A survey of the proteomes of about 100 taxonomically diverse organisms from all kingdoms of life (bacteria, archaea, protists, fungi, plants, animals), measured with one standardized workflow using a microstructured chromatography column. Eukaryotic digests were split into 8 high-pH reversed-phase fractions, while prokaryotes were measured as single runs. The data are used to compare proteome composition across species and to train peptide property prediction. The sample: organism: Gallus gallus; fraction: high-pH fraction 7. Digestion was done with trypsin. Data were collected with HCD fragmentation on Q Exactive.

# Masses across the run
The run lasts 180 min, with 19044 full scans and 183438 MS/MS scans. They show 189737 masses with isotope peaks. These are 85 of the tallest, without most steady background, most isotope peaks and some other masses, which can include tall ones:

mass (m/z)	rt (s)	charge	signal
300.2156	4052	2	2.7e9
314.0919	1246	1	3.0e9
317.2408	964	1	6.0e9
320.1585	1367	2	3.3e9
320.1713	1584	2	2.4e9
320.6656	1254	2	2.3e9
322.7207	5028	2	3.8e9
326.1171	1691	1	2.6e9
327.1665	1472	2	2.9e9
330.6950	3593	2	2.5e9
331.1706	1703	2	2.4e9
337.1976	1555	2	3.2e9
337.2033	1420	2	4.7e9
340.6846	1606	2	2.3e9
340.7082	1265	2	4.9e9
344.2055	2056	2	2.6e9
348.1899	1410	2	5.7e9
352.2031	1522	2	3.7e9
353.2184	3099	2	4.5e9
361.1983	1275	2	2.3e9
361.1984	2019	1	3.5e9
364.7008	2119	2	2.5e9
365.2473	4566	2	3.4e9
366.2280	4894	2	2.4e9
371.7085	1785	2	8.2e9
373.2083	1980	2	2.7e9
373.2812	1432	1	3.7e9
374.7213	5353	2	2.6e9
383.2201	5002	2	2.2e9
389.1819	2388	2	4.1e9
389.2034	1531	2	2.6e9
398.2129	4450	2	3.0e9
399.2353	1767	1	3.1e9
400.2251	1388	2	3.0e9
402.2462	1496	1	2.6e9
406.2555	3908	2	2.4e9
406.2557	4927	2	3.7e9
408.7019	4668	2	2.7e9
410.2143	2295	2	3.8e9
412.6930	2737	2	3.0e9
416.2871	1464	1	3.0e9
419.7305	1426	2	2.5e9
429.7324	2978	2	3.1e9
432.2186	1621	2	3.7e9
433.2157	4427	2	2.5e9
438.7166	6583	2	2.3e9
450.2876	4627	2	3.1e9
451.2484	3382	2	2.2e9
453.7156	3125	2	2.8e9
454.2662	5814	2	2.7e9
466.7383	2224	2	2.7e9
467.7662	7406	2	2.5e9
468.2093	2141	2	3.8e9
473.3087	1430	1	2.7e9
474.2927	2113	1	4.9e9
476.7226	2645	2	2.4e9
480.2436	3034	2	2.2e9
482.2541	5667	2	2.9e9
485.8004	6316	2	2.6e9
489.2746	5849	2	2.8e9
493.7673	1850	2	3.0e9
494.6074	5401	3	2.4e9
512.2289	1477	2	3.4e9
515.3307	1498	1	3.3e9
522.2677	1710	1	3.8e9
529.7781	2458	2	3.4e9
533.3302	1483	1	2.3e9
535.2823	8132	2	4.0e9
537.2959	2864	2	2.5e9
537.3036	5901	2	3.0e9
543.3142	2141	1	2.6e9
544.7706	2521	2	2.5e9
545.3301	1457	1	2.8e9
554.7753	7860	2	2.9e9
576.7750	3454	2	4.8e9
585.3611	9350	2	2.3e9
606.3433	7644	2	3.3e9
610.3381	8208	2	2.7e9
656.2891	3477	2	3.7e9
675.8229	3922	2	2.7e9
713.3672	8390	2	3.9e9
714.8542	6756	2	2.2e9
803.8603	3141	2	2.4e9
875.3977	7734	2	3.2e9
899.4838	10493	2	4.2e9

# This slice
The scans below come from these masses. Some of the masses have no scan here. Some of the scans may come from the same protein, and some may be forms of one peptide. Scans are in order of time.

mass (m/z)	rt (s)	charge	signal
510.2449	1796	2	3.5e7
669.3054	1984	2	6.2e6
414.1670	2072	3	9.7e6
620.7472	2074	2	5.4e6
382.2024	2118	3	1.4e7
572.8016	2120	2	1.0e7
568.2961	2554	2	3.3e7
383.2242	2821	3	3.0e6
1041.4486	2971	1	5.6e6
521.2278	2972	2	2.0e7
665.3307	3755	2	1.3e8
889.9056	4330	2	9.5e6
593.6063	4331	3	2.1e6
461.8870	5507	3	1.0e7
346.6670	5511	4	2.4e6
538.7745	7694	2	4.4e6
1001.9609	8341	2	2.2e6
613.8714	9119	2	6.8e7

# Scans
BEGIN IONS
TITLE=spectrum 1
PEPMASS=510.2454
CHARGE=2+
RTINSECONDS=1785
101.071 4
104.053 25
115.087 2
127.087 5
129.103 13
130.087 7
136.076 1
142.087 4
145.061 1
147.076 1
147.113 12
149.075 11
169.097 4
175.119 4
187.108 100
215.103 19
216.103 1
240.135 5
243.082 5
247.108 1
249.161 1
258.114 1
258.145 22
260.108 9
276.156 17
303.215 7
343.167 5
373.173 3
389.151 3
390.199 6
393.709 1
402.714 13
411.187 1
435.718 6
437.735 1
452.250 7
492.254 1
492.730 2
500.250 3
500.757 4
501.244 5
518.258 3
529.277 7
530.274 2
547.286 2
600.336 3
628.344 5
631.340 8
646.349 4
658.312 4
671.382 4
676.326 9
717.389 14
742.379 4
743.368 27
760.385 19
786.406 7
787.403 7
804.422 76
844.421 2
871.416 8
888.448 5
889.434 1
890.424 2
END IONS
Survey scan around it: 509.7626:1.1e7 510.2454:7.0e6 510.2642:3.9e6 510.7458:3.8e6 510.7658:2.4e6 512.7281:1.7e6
Fragment annotation: 147.113 = y1; 276.156 = y2; 390.199 = y3; 518.258 = y4; 631.340 = y5; 760.385 = y6; 888.448 = y7; 260.108 = b2; 389.151 = b3; 129.103 = y1-H2O; 130.087 = y1-NH3; 258.145 = y2-H2O; 373.173 = y3-NH3; 500.250 = y4-H2O; 742.379 = y6-H2O; 871.416 = y7-NH3; 435.718 = y7-H2O(2+); 243.082 = b2-NH3; 501.244 = parent-H2O(2+); 101.071 = Q immonium; 104.053 = M immonium
Assignment: MQELQNEK (99%)
From: Rho-associated protein kinase (ROCK1, A0A8V0XRE1)

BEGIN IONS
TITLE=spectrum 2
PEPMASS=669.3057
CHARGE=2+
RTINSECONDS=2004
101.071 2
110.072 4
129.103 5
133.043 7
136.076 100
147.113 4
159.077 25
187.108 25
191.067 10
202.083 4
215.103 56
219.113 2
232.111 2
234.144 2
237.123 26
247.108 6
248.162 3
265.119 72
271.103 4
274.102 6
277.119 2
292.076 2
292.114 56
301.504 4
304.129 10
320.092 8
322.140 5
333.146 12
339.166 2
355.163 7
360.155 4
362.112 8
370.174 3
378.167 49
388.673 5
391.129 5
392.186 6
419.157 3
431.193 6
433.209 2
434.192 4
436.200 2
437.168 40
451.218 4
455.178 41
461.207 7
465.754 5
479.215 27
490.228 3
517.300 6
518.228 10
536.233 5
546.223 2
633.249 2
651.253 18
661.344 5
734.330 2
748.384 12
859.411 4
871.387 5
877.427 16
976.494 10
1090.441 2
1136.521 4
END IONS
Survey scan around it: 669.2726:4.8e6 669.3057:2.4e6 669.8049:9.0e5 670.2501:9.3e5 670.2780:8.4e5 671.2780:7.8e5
Fragment annotation: 147.113 = y1; 234.144 = y2; 517.300 = y5; 661.344 = y7; 748.384 = y8; 877.427 = y9; 976.494 = y10; 1136.521 = y11; 202.083 = b2; 362.112 = b3; 129.103 = y1-H2O; 859.411 = y9-H2O; 133.043 = C(cam) immonium
Assignment: NSC[Carbamidomethyl]VESGSPSVSK (90%)
From: Zinc finger protein 438 (ZNF438, A0A8V0XM99)

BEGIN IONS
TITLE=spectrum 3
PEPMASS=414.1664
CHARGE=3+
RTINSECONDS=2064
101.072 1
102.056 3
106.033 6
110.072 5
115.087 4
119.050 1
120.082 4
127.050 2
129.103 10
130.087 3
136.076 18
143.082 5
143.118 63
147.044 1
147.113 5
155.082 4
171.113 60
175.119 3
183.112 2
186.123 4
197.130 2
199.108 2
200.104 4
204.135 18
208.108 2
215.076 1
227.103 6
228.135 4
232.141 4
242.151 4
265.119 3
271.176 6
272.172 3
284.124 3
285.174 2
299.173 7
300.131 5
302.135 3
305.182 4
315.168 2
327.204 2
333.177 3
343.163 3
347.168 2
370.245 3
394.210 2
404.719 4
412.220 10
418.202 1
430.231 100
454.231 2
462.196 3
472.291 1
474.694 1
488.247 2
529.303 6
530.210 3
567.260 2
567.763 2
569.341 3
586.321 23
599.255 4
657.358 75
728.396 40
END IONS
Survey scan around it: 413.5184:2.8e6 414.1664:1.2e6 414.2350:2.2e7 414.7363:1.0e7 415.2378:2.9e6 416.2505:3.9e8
Fragment annotation: 175.119 = y1; 232.141 = y2; 347.168 = y3; 462.196 = y4; 599.255 = y5; 300.131 = y5(2+); 474.694 = y8(2+); 530.210 = y9-H2O(2+); 265.119 = a2; 102.056 = E immonium; 110.072 = H immonium; 120.082 = F immonium; 136.076 = Y immonium
Assignment: YEDSFHDDGR (90%)
From: SURP and G-patch domain containing 2 (SUGP2, A0A8V1ACE4)

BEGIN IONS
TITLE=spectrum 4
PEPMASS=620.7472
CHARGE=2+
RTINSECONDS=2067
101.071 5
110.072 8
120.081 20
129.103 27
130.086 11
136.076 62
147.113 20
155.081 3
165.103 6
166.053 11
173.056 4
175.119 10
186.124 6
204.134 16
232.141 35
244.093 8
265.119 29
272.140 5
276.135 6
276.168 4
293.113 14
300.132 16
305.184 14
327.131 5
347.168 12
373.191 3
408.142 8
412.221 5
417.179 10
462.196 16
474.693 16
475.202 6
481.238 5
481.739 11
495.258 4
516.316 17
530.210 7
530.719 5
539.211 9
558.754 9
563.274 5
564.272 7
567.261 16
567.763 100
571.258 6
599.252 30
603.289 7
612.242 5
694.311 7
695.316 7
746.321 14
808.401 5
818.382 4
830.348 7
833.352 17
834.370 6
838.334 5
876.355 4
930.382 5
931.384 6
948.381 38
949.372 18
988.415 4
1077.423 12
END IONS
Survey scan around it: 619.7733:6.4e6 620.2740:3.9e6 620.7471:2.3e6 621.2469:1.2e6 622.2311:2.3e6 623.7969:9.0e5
Same neutral mass as scan 3, at another charge and at about the same time. The peaks in common include that scan's y1, y2, y3, y4, y5, y5(2+) and y8(2+).
Fragment annotation: 175.119 = y1; 232.141 = y2; 347.168 = y3; 462.196 = y4; 599.252 = y5; 300.132 = y5(2+); 746.321 = y6; 833.352 = y7; 417.179 = y7(2+); 948.381 = y8; 474.693 = y8(2+); 1077.423 = y9; 539.211 = y9(2+); 293.113 = b2; 408.142 = b3; 530.210 = y9-H2O(2+); 265.119 = a2; 173.056 = DG internal; 110.072 = H immonium; 120.081 = F immonium; 136.076 = Y immonium
Assignment: YEDSFHDDGR (99%)
From: SURP and G-patch domain containing 2 (SUGP2, A0A8V1ACE4)

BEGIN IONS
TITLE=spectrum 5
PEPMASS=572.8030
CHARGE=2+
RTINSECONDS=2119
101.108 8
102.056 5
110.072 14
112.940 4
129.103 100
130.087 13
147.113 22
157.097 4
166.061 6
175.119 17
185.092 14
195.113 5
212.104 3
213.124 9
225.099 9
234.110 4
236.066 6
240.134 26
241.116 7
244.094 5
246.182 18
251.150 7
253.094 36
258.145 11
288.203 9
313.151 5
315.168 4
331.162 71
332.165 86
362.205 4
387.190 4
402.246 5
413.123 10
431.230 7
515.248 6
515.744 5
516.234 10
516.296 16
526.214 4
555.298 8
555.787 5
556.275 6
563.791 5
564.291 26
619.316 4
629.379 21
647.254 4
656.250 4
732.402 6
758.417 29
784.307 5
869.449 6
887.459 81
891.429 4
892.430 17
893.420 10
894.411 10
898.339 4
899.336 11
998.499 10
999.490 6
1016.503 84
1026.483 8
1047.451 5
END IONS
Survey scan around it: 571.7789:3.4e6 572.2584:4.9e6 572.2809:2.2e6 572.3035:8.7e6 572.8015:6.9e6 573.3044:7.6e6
Fragment annotation: 175.119 = y1; 288.203 = y2; 402.246 = y3; 516.296 = y4; 629.379 = y5; 758.417 = y6; 887.459 = y7; 1016.503 = y8; 258.145 = b2; 387.190 = b3; 516.234 = b4; 869.449 = y7-H2O; 998.499 = y8-H2O; 240.134 = b2-H2O; 241.116 = b2-NH3; 101.108 = a1; 563.791 = parent-H2O(2+); 564.291 = parent-NH3(2+); 102.056 = E immonium
Assignment: KEEEINNIR (99%)
From: Rho-associated protein kinase (ROCK1, A0A8V0XRE1)

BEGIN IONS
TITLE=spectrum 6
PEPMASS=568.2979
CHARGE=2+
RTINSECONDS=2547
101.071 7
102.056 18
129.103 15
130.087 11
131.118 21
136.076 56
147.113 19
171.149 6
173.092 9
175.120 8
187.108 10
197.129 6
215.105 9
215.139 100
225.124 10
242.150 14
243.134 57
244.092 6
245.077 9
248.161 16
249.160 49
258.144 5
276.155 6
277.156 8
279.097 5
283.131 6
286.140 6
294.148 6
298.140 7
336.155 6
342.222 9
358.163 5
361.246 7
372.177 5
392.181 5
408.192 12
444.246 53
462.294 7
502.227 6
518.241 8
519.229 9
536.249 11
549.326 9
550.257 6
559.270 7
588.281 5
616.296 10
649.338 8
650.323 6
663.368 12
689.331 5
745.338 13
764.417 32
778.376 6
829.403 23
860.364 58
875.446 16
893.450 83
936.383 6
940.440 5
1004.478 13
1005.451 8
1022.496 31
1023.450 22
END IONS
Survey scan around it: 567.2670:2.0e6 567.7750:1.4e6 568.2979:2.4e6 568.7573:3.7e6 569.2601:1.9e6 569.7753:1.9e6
Fragment annotation: 147.113 = y1; 248.161 = y2; 361.246 = y3; 462.294 = y4; 549.326 = y5; 663.368 = y6; 764.417 = y7; 893.450 = y8; 1022.496 = y9; 243.134 = b2; 372.177 = b3; 129.103 = y1-H2O; 130.087 = y1-NH3; 875.446 = y8-H2O; 225.124 = b2-H2O; 215.139 = a2; 102.056 = E immonium
Assignment: LEETNSTLTK (99%)
From: Rho-associated protein kinase (ROCK1, A0A8V0XRE1)

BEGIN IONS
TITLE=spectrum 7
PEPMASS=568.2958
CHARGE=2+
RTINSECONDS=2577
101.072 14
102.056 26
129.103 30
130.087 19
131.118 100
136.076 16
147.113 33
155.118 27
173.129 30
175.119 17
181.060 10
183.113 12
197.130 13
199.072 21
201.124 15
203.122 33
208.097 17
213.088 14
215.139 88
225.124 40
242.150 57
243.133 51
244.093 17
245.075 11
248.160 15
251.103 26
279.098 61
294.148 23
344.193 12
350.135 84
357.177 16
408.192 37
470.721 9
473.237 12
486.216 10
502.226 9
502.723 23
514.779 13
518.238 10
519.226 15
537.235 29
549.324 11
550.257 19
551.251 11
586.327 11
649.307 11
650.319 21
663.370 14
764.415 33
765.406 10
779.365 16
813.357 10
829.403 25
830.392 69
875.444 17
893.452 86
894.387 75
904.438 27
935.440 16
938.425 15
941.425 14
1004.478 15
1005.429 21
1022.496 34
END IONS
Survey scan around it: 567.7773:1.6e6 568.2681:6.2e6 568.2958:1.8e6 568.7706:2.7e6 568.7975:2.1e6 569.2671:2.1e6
The same precursor as scan 6. Shared peaks include that scan's b2, y1, y2, y5, y6, y7, y8 and y9.
Fragment annotation: 147.113 = y1; 248.160 = y2; 549.324 = y5; 663.370 = y6; 764.415 = y7; 893.452 = y8; 1022.496 = y9; 243.133 = b2; 129.103 = y1-H2O; 130.087 = y1-NH3; 875.444 = y8-H2O; 1004.478 = y9-H2O; 225.124 = b2-H2O; 215.139 = a2; 102.056 = E immonium
Assignment: LEETNSTLTK (99%)
From: Rho-associated protein kinase (ROCK1, A0A8V0XRE1)

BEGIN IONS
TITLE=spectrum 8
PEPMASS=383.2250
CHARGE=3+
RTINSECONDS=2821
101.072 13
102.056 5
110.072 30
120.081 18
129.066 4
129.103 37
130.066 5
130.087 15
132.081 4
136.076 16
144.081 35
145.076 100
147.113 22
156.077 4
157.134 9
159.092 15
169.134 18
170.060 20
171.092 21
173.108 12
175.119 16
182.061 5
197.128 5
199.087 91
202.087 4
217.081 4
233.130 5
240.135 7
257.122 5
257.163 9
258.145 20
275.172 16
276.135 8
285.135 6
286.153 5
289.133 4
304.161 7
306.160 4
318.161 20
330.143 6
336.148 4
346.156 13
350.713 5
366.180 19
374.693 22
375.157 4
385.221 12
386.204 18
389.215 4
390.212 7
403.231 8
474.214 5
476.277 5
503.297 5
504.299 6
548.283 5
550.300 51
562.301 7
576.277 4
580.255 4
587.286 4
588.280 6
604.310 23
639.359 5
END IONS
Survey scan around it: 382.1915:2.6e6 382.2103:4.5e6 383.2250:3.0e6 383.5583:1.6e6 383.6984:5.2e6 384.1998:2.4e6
Fragment annotation: 147.113 = y1; 275.172 = y2; 389.215 = y3; 639.359 = y5; 476.277 = y8(2+); 197.128 = b2; 129.103 = y1-H2O; 130.087 = y1-NH3; 257.163 = y2-H2O; 258.145 = y2-NH3; 169.134 = a2; 101.072 = Q immonium; 110.072 = H immonium
Assignment: PVAIQHLNQK (80%); or KQGLIGFQQK via the M+1 peak (15%)
From: SURP and G-patch domain containing 2 (SUGP2, A0A8V1ACE4), if the peptide is right

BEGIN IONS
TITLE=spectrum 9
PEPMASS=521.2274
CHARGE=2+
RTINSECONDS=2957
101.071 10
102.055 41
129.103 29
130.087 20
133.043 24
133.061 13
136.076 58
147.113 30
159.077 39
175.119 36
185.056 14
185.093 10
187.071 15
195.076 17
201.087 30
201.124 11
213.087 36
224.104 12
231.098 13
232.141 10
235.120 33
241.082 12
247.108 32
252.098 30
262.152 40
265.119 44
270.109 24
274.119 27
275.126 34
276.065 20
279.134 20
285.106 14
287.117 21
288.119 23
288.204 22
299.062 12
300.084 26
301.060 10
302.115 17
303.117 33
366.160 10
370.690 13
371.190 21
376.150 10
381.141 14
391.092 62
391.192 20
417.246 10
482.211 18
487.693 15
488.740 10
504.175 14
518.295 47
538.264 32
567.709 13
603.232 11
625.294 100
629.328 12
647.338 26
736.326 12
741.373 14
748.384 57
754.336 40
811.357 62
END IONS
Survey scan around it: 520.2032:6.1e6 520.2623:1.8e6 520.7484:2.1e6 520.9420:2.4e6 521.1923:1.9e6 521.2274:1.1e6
Fragment annotation: 175.119 = y1; 262.152 = y2; 391.192 = y3; 538.264 = y4; 625.294 = y5; 754.336 = y6; 811.357 = y7; 231.098 = b2; 288.119 = b3; 736.326 = y6-H2O; 213.087 = b2-H2O; 270.109 = b3-H2O; 102.055 = a1
Assignment: [Acetyl]-STGESFESR (99%)
From: Rho-associated protein kinase (ROCK1, A0A8V0XRE1)

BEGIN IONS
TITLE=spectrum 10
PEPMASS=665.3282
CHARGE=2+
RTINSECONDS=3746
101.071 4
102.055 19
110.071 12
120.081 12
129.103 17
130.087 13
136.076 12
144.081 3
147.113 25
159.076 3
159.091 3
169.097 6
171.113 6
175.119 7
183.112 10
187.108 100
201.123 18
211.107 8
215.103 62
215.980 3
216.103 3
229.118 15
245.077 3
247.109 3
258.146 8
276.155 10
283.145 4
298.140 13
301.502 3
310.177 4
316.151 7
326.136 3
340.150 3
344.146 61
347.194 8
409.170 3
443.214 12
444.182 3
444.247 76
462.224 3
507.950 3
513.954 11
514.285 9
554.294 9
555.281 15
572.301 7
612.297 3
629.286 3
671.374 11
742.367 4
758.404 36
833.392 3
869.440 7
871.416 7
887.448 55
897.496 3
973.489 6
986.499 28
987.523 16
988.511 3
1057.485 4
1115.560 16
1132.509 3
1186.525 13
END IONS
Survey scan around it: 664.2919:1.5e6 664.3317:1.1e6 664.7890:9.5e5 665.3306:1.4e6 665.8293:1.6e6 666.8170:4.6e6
Fragment annotation: 147.113 = y1; 276.155 = y2; 347.194 = y3; 444.247 = y4; 572.301 = y5; 671.374 = y6; 758.404 = y7; 887.448 = y8; 1115.560 = y10; 215.103 = b2; 344.146 = b3; 443.214 = b4; 129.103 = y1-H2O; 130.087 = y1-NH3; 258.146 = y2-H2O; 554.294 = y5-H2O; 555.281 = y5-NH3; 869.440 = y8-H2O; 326.136 = b3-H2O; 187.108 = a2; 316.151 = a3; 169.097 = PA internal; 201.123 = VE-CO internal; 211.107 = VE-H2O internal; 229.118 = VE internal; 298.140 = PAE internal; 101.071 = Q immonium; 102.055 = E immonium
Assignment: DVEVESVQPAEK (99%)
From: Rho-associated protein kinase (ROCK1, A0A8V0XRE1)

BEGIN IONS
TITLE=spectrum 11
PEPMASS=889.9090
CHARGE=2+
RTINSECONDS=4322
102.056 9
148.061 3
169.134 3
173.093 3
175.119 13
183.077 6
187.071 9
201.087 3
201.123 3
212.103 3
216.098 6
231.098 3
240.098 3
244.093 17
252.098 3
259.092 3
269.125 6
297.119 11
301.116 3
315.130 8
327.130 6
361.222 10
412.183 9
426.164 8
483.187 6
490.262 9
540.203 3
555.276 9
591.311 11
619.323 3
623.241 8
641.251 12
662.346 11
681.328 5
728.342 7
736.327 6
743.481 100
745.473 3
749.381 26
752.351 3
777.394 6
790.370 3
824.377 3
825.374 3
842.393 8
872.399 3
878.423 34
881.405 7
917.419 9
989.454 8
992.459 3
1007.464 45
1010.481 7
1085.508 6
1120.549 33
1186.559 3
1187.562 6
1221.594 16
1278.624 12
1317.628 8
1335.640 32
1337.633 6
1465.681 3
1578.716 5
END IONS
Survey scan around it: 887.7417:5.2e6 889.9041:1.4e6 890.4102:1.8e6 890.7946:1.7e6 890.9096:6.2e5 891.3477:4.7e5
Fragment annotation: 175.119 = y1; 361.222 = y3; 490.262 = y4; 591.311 = y5; 662.346 = y6; 749.381 = y7; 878.423 = y8; 1007.464 = y9; 1120.549 = y10; 1221.594 = y11; 1278.624 = y12; 1335.640 = y13; 1578.716 = y16; 201.087 = b2; 315.130 = b4; 989.454 = y9-H2O; 1317.628 = y13-H2O; 752.351 = y15-H2O(2+); 183.077 = b2-H2O; 240.098 = b3-H2O; 297.119 = b4-H2O; 426.164 = b5-H2O; 483.187 = b6-H2O; 540.203 = b7-H2O; 641.251 = b8-H2O; 102.056 = a1; 173.093 = a2; 187.071 = GE internal; 216.098 = GGT internal; 231.098 = TE internal; 244.093 = GGE internal; 259.092 = EE internal; 301.116 = GGEG internal
Assignment: EAGGEGGTLEESATESVR (99%)
From: SURP and G-patch domain containing 2 (SUGP2, A0A8V1ACE4)

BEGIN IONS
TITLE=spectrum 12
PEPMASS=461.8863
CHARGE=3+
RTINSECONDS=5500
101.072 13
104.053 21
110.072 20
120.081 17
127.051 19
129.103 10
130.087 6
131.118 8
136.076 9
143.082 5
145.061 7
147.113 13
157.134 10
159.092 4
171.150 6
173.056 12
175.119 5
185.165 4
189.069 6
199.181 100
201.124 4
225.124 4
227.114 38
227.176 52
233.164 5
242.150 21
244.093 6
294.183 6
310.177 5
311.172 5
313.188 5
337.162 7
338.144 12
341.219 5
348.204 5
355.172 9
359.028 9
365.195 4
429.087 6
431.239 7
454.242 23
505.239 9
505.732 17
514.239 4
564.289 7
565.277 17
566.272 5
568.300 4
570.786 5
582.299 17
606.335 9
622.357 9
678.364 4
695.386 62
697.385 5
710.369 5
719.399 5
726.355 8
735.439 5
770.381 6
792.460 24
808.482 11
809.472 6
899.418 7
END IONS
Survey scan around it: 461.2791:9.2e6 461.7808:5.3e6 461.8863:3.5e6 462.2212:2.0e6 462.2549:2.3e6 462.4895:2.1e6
Fragment annotation: 147.113 = y1; 294.183 = y2; 431.239 = y3; 568.300 = y4; 770.381 = y6; 899.418 = y7; 514.239 = y8(2+); 570.786 = y9(2+); 173.056 = b2; 244.093 = b3; 129.103 = y1-H2O; 130.087 = y1-NH3; 505.239 = y8-H2O(2+); 505.732 = y8-NH3(2+); 145.061 = a2; 313.188 = ALQ internal; 101.072 = Q immonium; 104.053 = M immonium; 110.072 = H immonium; 120.081 = F immonium
Assignment: GDALQEAMHHFK (99%)
From: SURP and G-patch domain containing 2 (SUGP2, A0A8V1ACE4)

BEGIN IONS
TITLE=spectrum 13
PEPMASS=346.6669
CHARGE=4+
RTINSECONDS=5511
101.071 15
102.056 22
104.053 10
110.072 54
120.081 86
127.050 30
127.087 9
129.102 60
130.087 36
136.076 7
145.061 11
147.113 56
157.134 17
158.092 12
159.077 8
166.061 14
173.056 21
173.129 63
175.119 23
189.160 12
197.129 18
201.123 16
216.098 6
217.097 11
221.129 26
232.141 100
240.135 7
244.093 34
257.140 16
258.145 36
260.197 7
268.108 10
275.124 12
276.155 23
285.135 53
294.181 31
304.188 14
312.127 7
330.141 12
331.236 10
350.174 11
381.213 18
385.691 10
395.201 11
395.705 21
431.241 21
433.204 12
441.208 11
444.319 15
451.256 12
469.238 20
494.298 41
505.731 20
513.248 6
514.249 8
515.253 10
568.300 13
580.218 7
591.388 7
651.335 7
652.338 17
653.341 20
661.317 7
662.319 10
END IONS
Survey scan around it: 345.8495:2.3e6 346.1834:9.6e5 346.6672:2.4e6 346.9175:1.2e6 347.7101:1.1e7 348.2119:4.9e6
The same neutral mass as scan 12, at another charge and at about the same time. The peaks in common include that scan's b2, b3, y1, y2, y3 and y4.
Fragment annotation: 147.113 = y1; 294.181 = y2; 431.241 = y3; 568.300 = y4; 350.174 = y5(2+); 385.691 = y6(2+); 173.056 = b2; 244.093 = b3; 129.102 = y1-H2O; 130.087 = y1-NH3; 441.208 = y7-H2O(2+); 505.731 = y8-NH3(2+); 145.061 = a2; 216.098 = a3; 101.071 = Q immonium; 102.056 = E immonium; 104.053 = M immonium; 110.072 = H immonium; 120.081 = F immonium
Assignment: GDALQEAMHHFK (99%)
From: SURP and G-patch domain containing 2 (SUGP2, A0A8V1ACE4)

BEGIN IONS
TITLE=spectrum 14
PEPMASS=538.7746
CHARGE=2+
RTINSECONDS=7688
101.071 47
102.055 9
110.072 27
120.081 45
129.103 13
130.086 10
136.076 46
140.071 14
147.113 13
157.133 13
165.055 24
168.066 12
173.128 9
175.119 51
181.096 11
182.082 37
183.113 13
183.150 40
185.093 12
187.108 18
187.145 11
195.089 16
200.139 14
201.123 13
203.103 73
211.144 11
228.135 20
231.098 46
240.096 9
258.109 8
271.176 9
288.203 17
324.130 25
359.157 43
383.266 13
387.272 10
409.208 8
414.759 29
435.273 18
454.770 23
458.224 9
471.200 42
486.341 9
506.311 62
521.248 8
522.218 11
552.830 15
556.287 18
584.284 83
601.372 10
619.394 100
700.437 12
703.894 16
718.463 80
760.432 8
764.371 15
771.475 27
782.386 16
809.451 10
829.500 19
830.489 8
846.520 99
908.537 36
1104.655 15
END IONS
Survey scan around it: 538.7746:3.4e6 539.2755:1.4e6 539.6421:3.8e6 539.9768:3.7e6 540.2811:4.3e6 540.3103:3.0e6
Fragment annotation: 182.082 = y1; 195.089 = b2; 324.130 = b3; 471.200 = b4; 584.284 = b5; 782.386 = b7; 764.371 = b7-H2O; 556.287 = a5; 102.055 = E immonium; 110.072 = H immonium; 120.081 = F immonium; 136.076 = Y immonium
Assignment: GHEFIPTIY (75%); or GHEFIPTLY (25%)
From: Rho-associated protein kinase (ROCK1, A0A8V0XRE1) (or a close relative)

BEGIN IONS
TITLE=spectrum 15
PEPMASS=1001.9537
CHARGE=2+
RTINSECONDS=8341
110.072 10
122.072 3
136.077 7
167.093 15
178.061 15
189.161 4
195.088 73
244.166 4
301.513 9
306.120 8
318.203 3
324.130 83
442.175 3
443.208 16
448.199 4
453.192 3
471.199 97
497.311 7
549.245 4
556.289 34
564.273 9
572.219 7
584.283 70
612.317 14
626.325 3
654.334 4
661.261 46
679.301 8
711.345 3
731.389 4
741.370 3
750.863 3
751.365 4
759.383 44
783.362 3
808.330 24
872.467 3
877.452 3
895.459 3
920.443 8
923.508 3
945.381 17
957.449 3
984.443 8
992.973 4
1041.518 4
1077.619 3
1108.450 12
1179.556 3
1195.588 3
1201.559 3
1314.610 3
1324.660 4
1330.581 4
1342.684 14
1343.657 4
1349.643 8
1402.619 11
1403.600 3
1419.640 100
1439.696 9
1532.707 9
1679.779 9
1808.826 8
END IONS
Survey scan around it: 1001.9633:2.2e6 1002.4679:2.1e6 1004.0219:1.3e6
Fragment annotation: 661.261 = y6; 808.330 = y7; 945.381 = y8; 1108.450 = y9; 1419.640 = y12; 1532.707 = y13; 1679.779 = y14; 1808.826 = y15; 195.088 = b2; 324.130 = b3; 471.199 = b4; 584.283 = b5; 895.459 = b8; 1195.588 = b10; 1439.696 = b12; 957.449 = b16(2+); 1402.619 = y12-NH3; 306.120 = b3-H2O; 453.192 = b4-H2O; 877.452 = b8-H2O; 1324.660 = b11-H2O; 711.345 = b12-H2O(2+); 167.093 = a2; 556.289 = a5; 448.199 = YHF internal; 612.317 = PTIYH internal; 759.383 = PTIYHF internal; 110.072 = H immonium; 136.077 = Y immonium
Assignment: GHEFIPTIYHFPANC[Carbamidomethyl]EA (65%); or GHEFIPTLYHFPANC[Carbamidomethyl]EA (20%)
From: Rho-associated protein kinase (ROCK1, A0A8V0XRE1)

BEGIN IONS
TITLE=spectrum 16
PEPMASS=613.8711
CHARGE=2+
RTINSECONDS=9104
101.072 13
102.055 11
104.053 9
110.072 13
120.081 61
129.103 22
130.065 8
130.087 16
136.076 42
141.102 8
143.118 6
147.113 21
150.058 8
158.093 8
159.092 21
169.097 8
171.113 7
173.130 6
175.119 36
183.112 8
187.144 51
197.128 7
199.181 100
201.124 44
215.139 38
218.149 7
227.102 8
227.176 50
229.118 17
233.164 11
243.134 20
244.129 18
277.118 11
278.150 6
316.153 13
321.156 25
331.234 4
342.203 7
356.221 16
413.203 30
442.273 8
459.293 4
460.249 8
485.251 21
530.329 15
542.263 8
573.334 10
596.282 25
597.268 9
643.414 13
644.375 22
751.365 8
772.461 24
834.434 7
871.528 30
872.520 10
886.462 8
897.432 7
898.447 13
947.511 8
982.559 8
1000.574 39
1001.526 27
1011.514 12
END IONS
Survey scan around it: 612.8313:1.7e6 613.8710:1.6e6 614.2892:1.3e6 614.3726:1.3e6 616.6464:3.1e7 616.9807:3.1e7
Fragment annotation: 147.113 = y1; 218.149 = y2; 331.234 = y3; 459.293 = y4; 530.329 = y5; 643.414 = y6; 772.461 = y7; 871.528 = y8; 1000.574 = y9; 227.176 = b2; 356.221 = b3; 129.103 = y1-H2O; 130.087 = y1-NH3; 201.124 = y2-NH3; 442.273 = y4-NH3; 982.559 = y9-H2O; 199.181 = a2; 342.203 = LEV internal; 101.072 = Q immonium; 102.055 = E immonium
Assignment: LLEVELAQLAK (99%)
From: Rho-associated protein kinase (ROCK1, A0A8V0XRE1)

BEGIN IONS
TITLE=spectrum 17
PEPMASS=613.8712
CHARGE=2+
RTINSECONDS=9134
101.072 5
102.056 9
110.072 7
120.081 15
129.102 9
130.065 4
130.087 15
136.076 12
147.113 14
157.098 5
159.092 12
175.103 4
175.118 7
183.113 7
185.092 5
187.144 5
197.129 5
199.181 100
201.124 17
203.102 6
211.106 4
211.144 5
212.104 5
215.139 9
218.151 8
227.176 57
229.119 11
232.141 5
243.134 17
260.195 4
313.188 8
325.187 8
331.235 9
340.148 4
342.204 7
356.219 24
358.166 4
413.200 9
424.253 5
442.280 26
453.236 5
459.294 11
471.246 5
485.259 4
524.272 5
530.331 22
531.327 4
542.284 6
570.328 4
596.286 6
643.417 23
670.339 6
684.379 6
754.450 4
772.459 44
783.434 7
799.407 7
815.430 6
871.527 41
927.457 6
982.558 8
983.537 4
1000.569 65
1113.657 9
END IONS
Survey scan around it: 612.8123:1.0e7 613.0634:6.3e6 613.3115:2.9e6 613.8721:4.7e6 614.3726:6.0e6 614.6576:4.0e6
The same precursor as scan 16. Recurring here: scan 16's y2, y3, y4, y5, y6, y7, y8 and y9.
Fragment annotation: 147.113 = y1; 218.151 = y2; 331.235 = y3; 459.294 = y4; 530.331 = y5; 643.417 = y6; 772.459 = y7; 871.527 = y8; 1000.569 = y9; 1113.657 = y10; 227.176 = b2; 356.219 = b3; 129.102 = y1-H2O; 130.087 = y1-NH3; 201.124 = y2-NH3; 754.450 = y7-H2O; 982.558 = y9-H2O; 983.537 = y9-NH3; 199.181 = a2; 211.106 = EV-H2O internal; 215.139 = LE-CO internal; 229.119 = EV internal; 243.134 = LE internal; 313.188 = LAQ internal; 342.204 = LEV internal; 471.246 = LEVE internal; 101.072 = Q immonium; 102.056 = E immonium
Assignment: LLEVELAQLAK (99%)
From: Rho-associated protein kinase (ROCK1, A0A8V0XRE1)
Likely interfering peptide: NPLVYLDVGADNQPLGR (3+), giving 175.118 = y1; 212.104 = b2; 232.141 = y2; 325.187 = b3; 442.280 = y4; 684.379 = y6; 799.407 = y7; 815.430 = b7

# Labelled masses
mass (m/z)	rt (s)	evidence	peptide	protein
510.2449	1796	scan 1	MQELQNEK	ROCK1
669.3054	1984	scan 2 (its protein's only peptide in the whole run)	NSC[Carbamidomethyl]VESGSPSVSK	ZNF438 (rests on one peptide)
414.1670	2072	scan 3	YEDSFHDDGR	SUGP2
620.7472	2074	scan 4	YEDSFHDDGR	SUGP2
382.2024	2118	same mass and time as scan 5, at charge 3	KEEEINNIR	ROCK1
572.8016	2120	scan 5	KEEEINNIR	ROCK1
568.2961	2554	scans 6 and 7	LEETNSTLTK	ROCK1
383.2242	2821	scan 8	PVAIQHLNQK (uncertain)	SUGP2, if the peptide is right
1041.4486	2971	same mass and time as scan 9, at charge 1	[Acetyl]-STGESFESR	ROCK1
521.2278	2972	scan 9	[Acetyl]-STGESFESR	ROCK1
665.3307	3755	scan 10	DVEVESVQPAEK	ROCK1
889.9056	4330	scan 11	EAGGEGGTLEESATESVR	SUGP2
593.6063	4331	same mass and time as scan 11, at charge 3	EAGGEGGTLEESATESVR	SUGP2
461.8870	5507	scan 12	GDALQEAMHHFK	SUGP2
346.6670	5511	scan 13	GDALQEAMHHFK	SUGP2
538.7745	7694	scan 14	GHEFIPTIY (I or L uncertain)	ROCK1 (or a close relative)
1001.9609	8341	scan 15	GHEFIPTIYHFPANC[Carbamidomethyl]EA (I or L uncertain)	ROCK1
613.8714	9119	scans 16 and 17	LLEVELAQLAK	ROCK1

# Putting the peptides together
- Scans 1, 5, 6, 7, 9, 10, 14, 15, 16 and 17: 8 peptides of Rho-associated protein kinase (ROCK1, A0A8V0XRE1). These scans cover residues 2-10, 822-832, 880-887, 943-952, 979-987, 1213-1224 and 1232-1248 of its 1395 residues. 1 of the peptides could also come from a close relative.
- Scans 3, 4, 11, 12 and 13: 3 peptides of SURP and G-patch domain containing 2 (SUGP2, A0A8V1ACE4). These scans cover residues 136-147, 158-167 and 761-778 of its 1216 residues. Scan 8 may belong here too.